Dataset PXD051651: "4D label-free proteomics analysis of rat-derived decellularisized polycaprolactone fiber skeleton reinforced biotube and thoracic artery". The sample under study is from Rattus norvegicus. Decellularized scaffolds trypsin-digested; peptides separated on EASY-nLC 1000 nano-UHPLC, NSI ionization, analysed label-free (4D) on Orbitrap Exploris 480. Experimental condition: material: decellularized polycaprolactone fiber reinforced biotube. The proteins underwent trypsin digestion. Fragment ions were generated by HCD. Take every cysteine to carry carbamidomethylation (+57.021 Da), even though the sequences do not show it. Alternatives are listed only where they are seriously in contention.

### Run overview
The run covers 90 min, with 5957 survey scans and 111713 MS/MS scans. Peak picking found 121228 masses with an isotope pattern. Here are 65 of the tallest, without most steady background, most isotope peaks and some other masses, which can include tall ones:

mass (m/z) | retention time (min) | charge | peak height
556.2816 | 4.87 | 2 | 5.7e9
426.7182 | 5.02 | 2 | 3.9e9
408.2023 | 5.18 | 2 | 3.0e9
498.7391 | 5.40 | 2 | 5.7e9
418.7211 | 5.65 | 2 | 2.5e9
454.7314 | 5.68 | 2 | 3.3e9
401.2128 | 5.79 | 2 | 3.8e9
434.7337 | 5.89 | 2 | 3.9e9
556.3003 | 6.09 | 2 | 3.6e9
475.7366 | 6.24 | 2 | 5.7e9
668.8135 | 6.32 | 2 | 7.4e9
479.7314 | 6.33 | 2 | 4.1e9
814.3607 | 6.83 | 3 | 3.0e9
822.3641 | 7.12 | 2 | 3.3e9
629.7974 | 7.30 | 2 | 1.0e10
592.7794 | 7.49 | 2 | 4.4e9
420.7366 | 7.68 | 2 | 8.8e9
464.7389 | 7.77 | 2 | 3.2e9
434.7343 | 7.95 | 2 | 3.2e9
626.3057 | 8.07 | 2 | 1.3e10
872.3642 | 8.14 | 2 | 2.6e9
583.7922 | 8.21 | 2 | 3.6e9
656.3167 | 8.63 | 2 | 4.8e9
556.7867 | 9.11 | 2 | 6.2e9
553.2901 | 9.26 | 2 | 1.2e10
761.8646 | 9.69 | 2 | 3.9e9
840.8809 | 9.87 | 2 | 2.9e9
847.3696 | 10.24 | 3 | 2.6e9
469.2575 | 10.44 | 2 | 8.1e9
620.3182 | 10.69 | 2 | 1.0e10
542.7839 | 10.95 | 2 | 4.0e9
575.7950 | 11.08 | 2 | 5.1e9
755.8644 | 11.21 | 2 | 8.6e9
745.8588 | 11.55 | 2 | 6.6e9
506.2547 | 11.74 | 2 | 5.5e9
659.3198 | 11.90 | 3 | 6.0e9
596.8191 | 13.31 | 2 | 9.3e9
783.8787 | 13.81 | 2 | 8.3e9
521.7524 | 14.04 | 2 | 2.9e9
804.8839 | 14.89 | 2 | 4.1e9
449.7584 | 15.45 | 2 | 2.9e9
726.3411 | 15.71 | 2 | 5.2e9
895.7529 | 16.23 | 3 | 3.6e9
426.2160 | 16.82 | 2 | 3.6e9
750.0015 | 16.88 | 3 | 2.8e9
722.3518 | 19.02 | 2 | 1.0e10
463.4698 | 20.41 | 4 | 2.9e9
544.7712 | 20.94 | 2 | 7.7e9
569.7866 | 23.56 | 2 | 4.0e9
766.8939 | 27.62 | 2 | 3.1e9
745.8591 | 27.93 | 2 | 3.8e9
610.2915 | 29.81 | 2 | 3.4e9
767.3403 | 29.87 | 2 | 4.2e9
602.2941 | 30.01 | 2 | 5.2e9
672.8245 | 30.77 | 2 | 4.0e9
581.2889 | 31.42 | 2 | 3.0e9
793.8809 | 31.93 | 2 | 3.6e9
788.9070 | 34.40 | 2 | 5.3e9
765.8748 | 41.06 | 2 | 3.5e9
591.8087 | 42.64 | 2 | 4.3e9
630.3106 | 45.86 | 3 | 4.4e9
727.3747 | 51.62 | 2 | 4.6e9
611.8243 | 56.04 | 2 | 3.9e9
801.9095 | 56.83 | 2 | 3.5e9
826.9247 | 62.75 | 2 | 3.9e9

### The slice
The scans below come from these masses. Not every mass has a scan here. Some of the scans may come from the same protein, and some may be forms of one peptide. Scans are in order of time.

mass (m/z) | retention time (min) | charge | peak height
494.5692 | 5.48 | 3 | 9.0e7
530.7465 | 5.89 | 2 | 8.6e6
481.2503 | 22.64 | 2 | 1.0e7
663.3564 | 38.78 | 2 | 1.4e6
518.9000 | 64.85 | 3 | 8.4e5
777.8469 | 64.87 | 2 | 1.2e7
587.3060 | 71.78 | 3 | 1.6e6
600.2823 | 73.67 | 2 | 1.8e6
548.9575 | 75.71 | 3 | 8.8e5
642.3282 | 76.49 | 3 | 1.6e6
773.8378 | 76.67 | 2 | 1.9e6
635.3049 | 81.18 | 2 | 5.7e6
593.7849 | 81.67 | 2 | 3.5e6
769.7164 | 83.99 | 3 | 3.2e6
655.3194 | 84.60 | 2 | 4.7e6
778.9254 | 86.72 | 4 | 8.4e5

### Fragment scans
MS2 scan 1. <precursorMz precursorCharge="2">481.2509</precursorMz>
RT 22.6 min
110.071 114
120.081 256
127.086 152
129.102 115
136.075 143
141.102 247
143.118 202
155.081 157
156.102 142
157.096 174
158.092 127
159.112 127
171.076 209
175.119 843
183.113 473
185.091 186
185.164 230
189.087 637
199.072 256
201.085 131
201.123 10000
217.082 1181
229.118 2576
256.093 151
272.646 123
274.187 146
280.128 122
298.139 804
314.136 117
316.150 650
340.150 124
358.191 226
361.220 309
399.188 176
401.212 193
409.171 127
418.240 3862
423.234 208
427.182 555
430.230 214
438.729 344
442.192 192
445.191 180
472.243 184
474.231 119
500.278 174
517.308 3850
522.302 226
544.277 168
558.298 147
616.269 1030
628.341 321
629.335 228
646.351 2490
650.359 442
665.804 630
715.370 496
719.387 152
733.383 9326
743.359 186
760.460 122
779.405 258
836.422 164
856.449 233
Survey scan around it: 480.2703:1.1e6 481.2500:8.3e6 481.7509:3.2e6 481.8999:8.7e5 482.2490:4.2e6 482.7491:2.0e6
Proposed sequence: DLSEVGSVR 99%
From: Plectin (Plec, P30427)
Interpreted peaks: y1 at 175.119 | y2 at 274.187 | y3 at 361.220 | y4 at 418.240 | y5 at 517.308 | y6 at 646.351 | y7 at 733.383 | b2 at 229.118 | b3 at 316.150 | b4 at 445.191 | y1-NH3 at 158.092 | y4-NH3 at 401.212 | y5-NH3 at 500.278 | y6-H2O at 628.341 | y7-H2O at 715.370 | y7-H2O^2 at 358.191 | b3-H2O at 298.139 | b4-H2O at 427.182 | a2 at 201.123 | prec-H2O^2 at 472.243 | internal-VG-CO at 129.102 | internal-VG at 157.096 | internal-SE-CO at 189.087 | internal-SE-H2O at 199.072 | internal-SE at 217.082

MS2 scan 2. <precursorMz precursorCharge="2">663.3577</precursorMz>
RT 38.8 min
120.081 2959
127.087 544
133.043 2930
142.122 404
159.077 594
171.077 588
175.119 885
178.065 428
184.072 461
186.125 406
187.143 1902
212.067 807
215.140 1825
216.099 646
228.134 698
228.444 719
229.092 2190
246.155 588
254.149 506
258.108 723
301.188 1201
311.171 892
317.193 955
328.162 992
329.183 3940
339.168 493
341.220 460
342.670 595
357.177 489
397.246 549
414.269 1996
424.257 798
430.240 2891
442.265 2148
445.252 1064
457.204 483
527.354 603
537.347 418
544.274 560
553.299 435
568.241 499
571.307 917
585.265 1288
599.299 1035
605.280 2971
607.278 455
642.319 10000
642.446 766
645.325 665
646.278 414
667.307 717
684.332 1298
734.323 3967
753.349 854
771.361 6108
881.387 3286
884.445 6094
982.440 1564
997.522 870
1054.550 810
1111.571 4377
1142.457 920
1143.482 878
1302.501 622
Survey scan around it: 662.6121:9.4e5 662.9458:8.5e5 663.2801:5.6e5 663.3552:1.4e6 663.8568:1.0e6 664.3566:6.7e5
Proposed sequence: LTGGLIEPDTPGR 99%
From: Plectin (Plec, P30427)
Interpreted peaks: y1 at 175.119 | y4 at 430.240 | y6 at 642.319 | y7 at 771.361 | y8 at 884.445 | y10 at 1054.550 | y11 at 1111.571 | b2 at 215.140 | b4 at 329.183 | b5 at 442.265 | b10 at 997.522 | y7-H2O at 753.349 | b3-H2O at 254.149 | b4-H2O at 311.171 | b5-H2O at 424.257 | a2 at 187.143 | a4 at 301.188 | a5 at 414.269 | internal-TG at 159.077 | internal-TGG at 216.099 | internal-GGL at 228.134 | internal-GGLI at 341.220

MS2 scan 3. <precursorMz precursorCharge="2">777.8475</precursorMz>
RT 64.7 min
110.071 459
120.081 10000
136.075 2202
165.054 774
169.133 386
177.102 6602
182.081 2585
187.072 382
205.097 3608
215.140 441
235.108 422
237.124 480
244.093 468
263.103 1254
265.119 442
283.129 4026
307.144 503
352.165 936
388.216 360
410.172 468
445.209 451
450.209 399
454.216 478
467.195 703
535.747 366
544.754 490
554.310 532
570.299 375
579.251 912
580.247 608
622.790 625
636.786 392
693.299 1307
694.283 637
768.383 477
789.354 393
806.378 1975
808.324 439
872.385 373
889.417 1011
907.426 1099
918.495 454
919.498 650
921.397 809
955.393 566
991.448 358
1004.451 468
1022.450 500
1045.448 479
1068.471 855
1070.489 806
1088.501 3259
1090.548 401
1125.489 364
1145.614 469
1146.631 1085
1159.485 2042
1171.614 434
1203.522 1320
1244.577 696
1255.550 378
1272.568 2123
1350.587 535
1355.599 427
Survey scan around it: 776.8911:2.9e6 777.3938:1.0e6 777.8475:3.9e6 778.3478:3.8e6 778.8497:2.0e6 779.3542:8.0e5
Proposed sequence: GFFDPNTHENLTY 99%
From: Plectin (Plec, P30427)
Interpreted peaks: y1 at 182.081 | y2 at 283.129 | y8 at 991.448 | y9 at 1088.501 | y9^2 at 544.754 | y10 at 1203.522 | y11 at 1350.587 | b2 at 205.097 | b3 at 352.165 | b4 at 467.195 | b10 at 1159.485 | b10^2 at 580.247 | b11 at 1272.568 | b11^2 at 636.786 | y2-H2O at 265.119 | y9-H2O at 1070.489 | y9-H2O^2 at 535.747 | b12-H2O at 1355.599 | a2 at 177.102 | a11 at 1244.577 | internal-LT at 215.140 | internal-FD-CO at 235.108 | internal-EN at 244.093 | internal-FD at 263.103 | internal-FFD at 410.172 | internal-PNTH at 450.209 | internal-PNTHE at 579.251 | internal-PNTHEN at 693.299 | imm. H at 110.071 | imm. F at 120.081 | imm. Y at 136.075

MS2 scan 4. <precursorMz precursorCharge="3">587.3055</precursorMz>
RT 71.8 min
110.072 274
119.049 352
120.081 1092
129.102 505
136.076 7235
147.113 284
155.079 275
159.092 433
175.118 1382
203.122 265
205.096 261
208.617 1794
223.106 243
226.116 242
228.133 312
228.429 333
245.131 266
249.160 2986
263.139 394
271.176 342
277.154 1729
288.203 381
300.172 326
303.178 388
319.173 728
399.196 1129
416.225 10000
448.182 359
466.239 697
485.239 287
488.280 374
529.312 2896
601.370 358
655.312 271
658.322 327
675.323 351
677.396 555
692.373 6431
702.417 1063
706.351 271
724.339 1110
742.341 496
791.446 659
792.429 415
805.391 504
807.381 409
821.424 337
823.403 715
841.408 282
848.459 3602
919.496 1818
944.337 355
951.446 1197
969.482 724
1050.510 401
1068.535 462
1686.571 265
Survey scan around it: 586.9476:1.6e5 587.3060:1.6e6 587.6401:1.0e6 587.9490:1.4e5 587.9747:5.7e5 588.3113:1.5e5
Proposed sequence: YLYGTGSVAGVYLPGSR 99%
From: Plectin (Plec, P30427)
Interpreted peaks: y1 at 175.118 | y3 at 319.173 | y4 at 416.225 | y4^2 at 208.617 | y5 at 529.312 | y6 at 692.373 | y7 at 791.446 | y8 at 848.459 | y9 at 919.496 | b2 at 277.154 | b6 at 655.312 | b7 at 742.341 | b8 at 841.408 | b11 at 1068.535 | y4-NH3 at 399.196 | b7-H2O at 724.339 | b8-H2O at 823.403 | b10-H2O at 951.446 | a2 at 249.160 | internal-VAG at 228.133 | internal-VY at 263.139 | imm. Y at 136.076

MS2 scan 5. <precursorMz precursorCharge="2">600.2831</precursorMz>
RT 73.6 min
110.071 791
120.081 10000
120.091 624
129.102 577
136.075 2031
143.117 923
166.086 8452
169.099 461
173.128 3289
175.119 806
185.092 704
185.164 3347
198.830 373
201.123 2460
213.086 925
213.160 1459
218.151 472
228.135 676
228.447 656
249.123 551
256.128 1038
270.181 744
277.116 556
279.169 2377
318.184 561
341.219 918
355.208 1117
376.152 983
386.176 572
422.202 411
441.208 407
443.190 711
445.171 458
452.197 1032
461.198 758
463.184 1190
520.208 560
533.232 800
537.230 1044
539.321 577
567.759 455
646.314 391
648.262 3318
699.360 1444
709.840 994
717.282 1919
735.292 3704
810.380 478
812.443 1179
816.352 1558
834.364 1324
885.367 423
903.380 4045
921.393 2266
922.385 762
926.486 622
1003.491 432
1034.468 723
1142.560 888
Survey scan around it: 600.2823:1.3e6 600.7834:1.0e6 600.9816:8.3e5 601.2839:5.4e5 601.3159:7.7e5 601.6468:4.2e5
Proposed sequence: DPYSGQSVSLF 98%
From: Plectin (Plec, P30427)
Interpreted peaks: y1 at 166.086 | y2 at 279.169 | b2 at 213.086 | b3 at 376.152 | b4 at 463.184 | b5 at 520.208 | b6 at 648.262 | b7 at 735.292 | b8 at 834.364 | b9 at 921.393 | b10 at 1034.468 | b4-H2O at 445.171 | b7-H2O at 717.282 | b8-H2O at 816.352 | b9-H2O at 903.380 | a2 at 185.092 | internal-SL-CO at 173.128 | internal-SL at 201.123 | internal-PYSGQ at 533.232 | imm. F at 120.081 | imm. Y at 136.075

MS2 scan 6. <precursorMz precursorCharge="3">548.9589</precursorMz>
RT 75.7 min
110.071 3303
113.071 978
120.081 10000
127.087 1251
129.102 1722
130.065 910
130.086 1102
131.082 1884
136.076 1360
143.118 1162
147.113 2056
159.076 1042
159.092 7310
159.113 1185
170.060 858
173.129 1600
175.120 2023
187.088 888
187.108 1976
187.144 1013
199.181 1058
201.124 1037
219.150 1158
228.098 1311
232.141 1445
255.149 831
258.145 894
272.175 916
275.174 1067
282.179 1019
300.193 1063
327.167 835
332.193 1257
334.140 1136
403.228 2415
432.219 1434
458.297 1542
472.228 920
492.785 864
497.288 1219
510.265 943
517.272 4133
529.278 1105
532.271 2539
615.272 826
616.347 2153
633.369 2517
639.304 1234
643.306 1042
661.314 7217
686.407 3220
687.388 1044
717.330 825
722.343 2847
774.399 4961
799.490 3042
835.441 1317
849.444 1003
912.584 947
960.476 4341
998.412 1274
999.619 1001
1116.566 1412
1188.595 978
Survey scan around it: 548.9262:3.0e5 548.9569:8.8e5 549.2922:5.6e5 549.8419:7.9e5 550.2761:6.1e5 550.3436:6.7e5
Proposed sequence: GTSVIAGVWLEEAGQK 99%
From: Plectin (Plec, P30427)
Interpreted peaks: y1 at 147.113 | y2 at 275.174 | y3 at 332.193 | y4 at 403.228 | y5 at 532.271 | y6 at 661.314 | y7 at 774.399 | y8 at 960.476 | y10 at 1116.566 | b2 at 159.076 | y1-H2O at 129.102 | y1-NH3 at 130.086 | y2-NH3 at 258.145 | y6-H2O at 643.306 | y8-NH3^2 at 472.228 | b3-H2O at 228.098 | b4-H2O at 327.167 | a2 at 131.082 | imm. W at 159.092
Further peaks fit a co-eluting peptide: VSIILDPLTK (2+, m/z 549.84): b2 at 187.108 | b3 at 300.193 | y4 at 458.297 | y6 at 686.407 | y7 at 799.490

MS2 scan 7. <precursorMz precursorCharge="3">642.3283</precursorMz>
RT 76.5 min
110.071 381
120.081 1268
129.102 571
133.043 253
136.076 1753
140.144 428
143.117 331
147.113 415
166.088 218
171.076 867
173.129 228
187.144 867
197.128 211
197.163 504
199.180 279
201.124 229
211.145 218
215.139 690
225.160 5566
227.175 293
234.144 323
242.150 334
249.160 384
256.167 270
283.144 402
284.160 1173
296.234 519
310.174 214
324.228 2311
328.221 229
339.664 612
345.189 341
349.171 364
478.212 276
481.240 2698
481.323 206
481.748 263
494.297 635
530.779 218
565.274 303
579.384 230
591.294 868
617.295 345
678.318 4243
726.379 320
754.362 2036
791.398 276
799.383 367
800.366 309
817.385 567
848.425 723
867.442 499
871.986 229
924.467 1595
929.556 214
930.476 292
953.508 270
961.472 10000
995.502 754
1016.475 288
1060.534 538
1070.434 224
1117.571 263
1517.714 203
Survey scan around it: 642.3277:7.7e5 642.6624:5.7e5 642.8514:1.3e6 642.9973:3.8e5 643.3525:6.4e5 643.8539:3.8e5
Proposed sequence: TLLQGSGCLAGIYLEDSK 99%
From: Plectin (Plec, P30427)
Interpreted peaks: y1 at 147.113 | y2 at 234.144 | y3 at 349.171 | y4 at 478.212 | y5 at 591.294 | y6 at 754.362 | y7 at 867.442 | y8 at 924.467 | y9 at 995.502 | y15^2 at 799.383 | b2 at 215.139 | b3 at 328.221 | b8 at 817.385 | b9 at 930.476 | y1-H2O at 129.102 | b2-H2O at 197.128 | b8-NH3 at 800.366 | a2 at 187.144 | internal-LAG at 242.150 | imm. C(cam) at 133.043 | imm. Y at 136.076

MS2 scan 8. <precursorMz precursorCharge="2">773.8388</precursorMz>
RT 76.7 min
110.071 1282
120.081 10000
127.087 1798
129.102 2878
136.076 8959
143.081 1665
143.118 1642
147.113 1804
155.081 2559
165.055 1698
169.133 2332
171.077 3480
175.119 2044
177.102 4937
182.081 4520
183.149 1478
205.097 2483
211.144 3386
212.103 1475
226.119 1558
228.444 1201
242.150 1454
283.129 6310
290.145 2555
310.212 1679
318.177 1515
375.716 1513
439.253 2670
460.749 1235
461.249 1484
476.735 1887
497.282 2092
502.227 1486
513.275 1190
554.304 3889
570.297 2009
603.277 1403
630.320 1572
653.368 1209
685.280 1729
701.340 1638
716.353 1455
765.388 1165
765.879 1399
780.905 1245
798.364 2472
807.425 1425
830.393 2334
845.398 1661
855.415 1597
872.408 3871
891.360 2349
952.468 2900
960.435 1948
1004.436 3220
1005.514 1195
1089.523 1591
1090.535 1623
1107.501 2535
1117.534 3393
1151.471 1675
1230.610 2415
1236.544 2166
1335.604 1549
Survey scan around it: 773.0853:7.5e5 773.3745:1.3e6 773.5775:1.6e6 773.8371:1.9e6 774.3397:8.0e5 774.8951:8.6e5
Proposed sequence: GFFDPNTEENLTY 65%
From: Plectin (Plec, P30427) (or a close relative), if the peptide is right
Interpreted peaks: y1 at 182.081 | y2 at 283.129 | b2 at 205.097 | b10 at 1151.471 | b8-NH3 at 891.360 | a2 at 177.102 | internal-PNTEEN at 685.280 | imm. F at 120.081 | imm. Y at 136.076

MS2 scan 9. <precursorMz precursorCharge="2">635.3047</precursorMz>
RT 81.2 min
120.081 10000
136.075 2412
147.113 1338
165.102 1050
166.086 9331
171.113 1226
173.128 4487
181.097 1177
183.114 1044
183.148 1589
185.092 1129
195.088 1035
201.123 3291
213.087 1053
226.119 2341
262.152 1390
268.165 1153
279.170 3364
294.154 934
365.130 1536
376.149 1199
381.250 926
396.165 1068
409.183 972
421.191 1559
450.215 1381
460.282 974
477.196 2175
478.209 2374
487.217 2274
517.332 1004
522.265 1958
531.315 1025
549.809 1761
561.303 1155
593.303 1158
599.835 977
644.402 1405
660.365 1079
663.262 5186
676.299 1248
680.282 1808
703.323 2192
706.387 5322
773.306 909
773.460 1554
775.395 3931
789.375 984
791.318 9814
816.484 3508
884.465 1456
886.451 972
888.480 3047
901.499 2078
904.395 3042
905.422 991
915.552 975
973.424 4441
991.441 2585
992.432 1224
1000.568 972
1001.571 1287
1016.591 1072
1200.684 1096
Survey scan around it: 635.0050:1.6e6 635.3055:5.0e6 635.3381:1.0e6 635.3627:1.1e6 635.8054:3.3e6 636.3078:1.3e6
Proposed sequence: DPYTGEQISLF 99%
From: Plectin (Plec, P30427)
Interpreted peaks: y1 at 166.086 | y2 at 279.170 | b2 at 213.087 | b3 at 376.149 | b4 at 477.196 | b6 at 663.262 | b7 at 791.318 | b8 at 904.395 | b9 at 991.441 | y7-H2O at 775.395 | b7-H2O at 773.306 | b9-H2O at 973.424 | a2 at 185.092 | internal-IS-CO at 173.128 | internal-IS-H2O at 183.114 | internal-IS at 201.123 | imm. F at 120.081 | imm. Y at 136.075

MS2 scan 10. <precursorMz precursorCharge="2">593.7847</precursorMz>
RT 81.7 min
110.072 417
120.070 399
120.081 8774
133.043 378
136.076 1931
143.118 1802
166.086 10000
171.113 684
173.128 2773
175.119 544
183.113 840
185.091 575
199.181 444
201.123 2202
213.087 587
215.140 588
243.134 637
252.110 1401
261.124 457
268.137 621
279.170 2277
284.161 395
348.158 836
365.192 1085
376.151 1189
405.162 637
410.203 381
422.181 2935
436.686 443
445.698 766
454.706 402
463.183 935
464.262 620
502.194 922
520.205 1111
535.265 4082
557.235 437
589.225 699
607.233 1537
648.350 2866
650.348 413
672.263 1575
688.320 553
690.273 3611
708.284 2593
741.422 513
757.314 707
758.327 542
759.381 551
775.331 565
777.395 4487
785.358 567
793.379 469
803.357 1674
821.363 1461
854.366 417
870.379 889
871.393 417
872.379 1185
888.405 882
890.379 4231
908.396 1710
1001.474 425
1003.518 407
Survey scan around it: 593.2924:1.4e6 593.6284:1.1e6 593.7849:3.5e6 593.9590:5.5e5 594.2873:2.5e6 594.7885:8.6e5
Proposed sequence: DPYSGSTISLF 99%
From: Plectin (Plec, P30427)
Interpreted peaks: y1 at 166.086 | y2 at 279.170 | b2 at 213.087 | b3 at 376.151 | b4 at 463.183 | b5 at 520.205 | b6 at 607.233 | b7 at 708.284 | b8 at 821.363 | b9 at 908.396 | b5-H2O at 502.194 | b6-H2O at 589.225 | b7-H2O at 690.273 | b8-H2O at 803.357 | a2 at 185.091 | a3 at 348.158 | internal-IS-CO at 173.128 | internal-IS-H2O at 183.113 | internal-IS at 201.123 | internal-TI at 215.140 | internal-PY at 261.124 | imm. F at 120.081 | imm. Y at 136.076

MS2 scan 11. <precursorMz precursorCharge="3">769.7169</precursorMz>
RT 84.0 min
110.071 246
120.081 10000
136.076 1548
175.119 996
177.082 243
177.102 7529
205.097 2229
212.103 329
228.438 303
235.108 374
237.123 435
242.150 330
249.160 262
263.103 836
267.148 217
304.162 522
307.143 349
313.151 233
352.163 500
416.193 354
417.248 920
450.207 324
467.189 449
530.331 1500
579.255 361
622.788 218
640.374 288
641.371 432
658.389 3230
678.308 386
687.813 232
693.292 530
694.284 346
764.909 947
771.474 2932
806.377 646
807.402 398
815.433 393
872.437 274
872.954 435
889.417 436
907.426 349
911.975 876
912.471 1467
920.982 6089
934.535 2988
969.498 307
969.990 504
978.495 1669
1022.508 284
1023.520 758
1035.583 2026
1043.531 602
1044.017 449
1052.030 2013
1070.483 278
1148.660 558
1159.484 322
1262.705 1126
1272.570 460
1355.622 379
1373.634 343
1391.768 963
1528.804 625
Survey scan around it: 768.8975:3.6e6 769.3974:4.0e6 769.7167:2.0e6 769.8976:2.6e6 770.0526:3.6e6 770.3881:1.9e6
Relative to scan 3, this peptide measures about 752.45 Da heavier. Shared peaks include that scan's b2, b3, b4, b10 and b11. Shifted by that mass, divided by the ion's charge: that scan's y1 to 934.535 (y7 here), y2 to 1035.583 (y8 here), y9^2 to 920.982 (y15^2 here).
Proposed sequence: GFFDPNTHENLTYLQLLER 99%
From: Plectin (Plec, P30427)
Interpreted peaks: y1 at 175.119 | y2 at 304.162 | y3 at 417.248 | y4 at 530.331 | y5 at 658.389 | y6 at 771.474 | y7 at 934.535 | y8 at 1035.583 | y9 at 1148.660 | y10 at 1262.705 | y12 at 1528.804 | y12^2 at 764.909 | y13^2 at 815.433 | y15^2 at 920.982 | y16^2 at 978.495 | y17^2 at 1052.030 | b2 at 205.097 | b3 at 352.163 | b4 at 467.189 | b10 at 1159.484 | b11 at 1272.570 | b15^2 at 889.417 | y5-H2O at 640.374 | y15-H2O^2 at 911.975 | y15-NH3^2 at 912.471 | y16-H2O^2 at 969.498 | y16-NH3^2 at 969.990 | b12-H2O^2 at 678.308 | a2 at 177.102 | internal-PN at 212.103 | internal-FD-CO at 235.108 | internal-LQ at 242.150 | internal-FD at 263.103 | internal-PNT at 313.151 | internal-PNTH at 450.207 | internal-PNTHE at 579.255 | internal-PNTHEN at 693.292 | imm. H at 110.071 | imm. F at 120.081 | imm. Y at 136.076

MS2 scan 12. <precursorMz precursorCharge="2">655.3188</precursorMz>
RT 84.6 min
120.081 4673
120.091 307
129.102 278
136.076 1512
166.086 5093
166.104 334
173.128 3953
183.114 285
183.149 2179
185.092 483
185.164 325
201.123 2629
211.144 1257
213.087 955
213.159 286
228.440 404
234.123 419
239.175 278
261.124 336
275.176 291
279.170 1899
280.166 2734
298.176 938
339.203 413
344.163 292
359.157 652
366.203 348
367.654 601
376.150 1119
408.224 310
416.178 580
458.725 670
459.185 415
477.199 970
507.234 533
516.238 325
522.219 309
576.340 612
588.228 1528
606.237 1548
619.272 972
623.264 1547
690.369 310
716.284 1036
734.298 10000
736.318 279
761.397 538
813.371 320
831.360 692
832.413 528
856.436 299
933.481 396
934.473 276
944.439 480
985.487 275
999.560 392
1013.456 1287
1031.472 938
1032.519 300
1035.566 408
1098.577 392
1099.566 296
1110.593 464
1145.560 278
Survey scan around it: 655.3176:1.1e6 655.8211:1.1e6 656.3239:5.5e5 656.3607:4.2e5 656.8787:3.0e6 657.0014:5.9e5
Proposed sequence: DPYTEQPISLF 99%
From: Plectin (Plec, P30427)
Interpreted peaks: y1 at 166.086 | y2 at 279.170 | y3 at 366.203 | y5 at 576.340 | b2 at 213.087 | b3 at 376.150 | b4 at 477.199 | b5 at 606.237 | b6 at 734.298 | b7 at 831.360 | b8 at 944.439 | b9 at 1031.472 | b4-H2O at 459.185 | b5-H2O at 588.228 | b6-H2O at 716.284 | b9-H2O at 1013.456 | a2 at 185.092 | internal-IS-CO at 173.128 | internal-IS-H2O at 183.114 | internal-PI-CO at 183.149 | internal-IS at 201.123 | internal-PI at 211.144 | internal-PY at 261.124 | internal-PIS-H2O at 280.166 | internal-PIS at 298.176 | internal-QPI at 339.203 | internal-TEQ at 359.157 | internal-YTEQ at 522.219 | internal-PYTEQ at 619.272 | imm. F at 120.081 | imm. Y at 136.076

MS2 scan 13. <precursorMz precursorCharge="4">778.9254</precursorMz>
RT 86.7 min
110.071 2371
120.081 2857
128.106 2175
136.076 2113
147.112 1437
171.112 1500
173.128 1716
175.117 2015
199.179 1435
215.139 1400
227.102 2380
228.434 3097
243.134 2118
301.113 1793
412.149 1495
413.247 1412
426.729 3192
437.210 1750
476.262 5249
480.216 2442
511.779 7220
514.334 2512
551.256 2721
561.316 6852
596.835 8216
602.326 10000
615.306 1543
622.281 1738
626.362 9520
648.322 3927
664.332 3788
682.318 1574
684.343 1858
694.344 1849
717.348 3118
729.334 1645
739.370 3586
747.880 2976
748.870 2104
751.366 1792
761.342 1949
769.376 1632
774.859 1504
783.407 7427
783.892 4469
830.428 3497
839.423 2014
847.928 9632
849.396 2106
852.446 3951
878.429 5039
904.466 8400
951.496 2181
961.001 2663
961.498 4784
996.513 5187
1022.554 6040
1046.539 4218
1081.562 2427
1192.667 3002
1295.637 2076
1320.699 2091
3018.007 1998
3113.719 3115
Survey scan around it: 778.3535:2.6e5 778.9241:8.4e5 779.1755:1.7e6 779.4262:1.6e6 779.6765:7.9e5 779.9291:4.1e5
Proposed sequence: RDLLQPEVAVALLEAQAGTGHIIDPATSAR 90%
From: Plectin (Plec, P30427)
Interpreted peaks: y1 at 175.117 | y6 at 602.326 | y7 at 717.348 | y8 at 830.428 | y13 at 1295.637 | y13^2 at 648.322 | y15^2 at 747.880 | y16^2 at 783.407 | y17^2 at 847.928 | y18^2 at 904.466 | y19^2 at 961.001 | y20^2 at 996.513 | y22^2 at 1081.562 | b5 at 626.362 | b7 at 852.446 | b7^2 at 426.729 | b8^2 at 476.262 | b9 at 1022.554 | b9^2 at 511.779 | b10^2 at 561.316 | b11 at 1192.667 | b11^2 at 596.835 | y15-NH3^2 at 739.370 | y17-NH3^2 at 839.423 | internal-VA at 171.112 | internal-PE at 227.102 | imm. H at 110.071 | y19^2+i at 961.498

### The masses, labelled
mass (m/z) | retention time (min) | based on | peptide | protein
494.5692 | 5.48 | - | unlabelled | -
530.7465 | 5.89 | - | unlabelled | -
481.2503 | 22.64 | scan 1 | DLSEVGSVR | Plec
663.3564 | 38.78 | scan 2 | LTGGLIEPDTPGR | Plec
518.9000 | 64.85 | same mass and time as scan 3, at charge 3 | GFFDPNTHENLTY | Plec
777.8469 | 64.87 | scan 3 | GFFDPNTHENLTY | Plec
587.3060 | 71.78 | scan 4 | YLYGTGSVAGVYLPGSR | Plec
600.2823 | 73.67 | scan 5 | DPYSGQSVSLF | Plec
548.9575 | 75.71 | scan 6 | GTSVIAGVWLEEAGQK | Plec
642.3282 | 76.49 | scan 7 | TLLQGSGCLAGIYLEDSK | Plec
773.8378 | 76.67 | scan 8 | GFFDPNTEENLTY (uncertain) | Plec (or a close relative), if the peptide is right
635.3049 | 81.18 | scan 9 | DPYTGEQISLF | Plec
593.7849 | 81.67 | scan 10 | DPYSGSTISLF | Plec
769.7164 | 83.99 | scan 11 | GFFDPNTHENLTYLQLLER | Plec
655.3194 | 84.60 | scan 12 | DPYTEQPISLF | Plec
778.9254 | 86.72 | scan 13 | RDLLQPEVAVALLEAQAGTGHIIDPATSAR | Plec

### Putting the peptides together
- Scans 1, 2, 3, 4, 5, 6, 7, 9, 10, 11, 12 and 13: 12 peptides of Plectin (Plec, P30427). These scans cover residues 2919-2929, 2992-3010, 3162-3177, 3186-3215, 3247-3257, 3480-3506, 3578-3588, 3825-3841, 3913-3923 and 4533-4545 of its 4687 residues. Scan 8 may belong here too.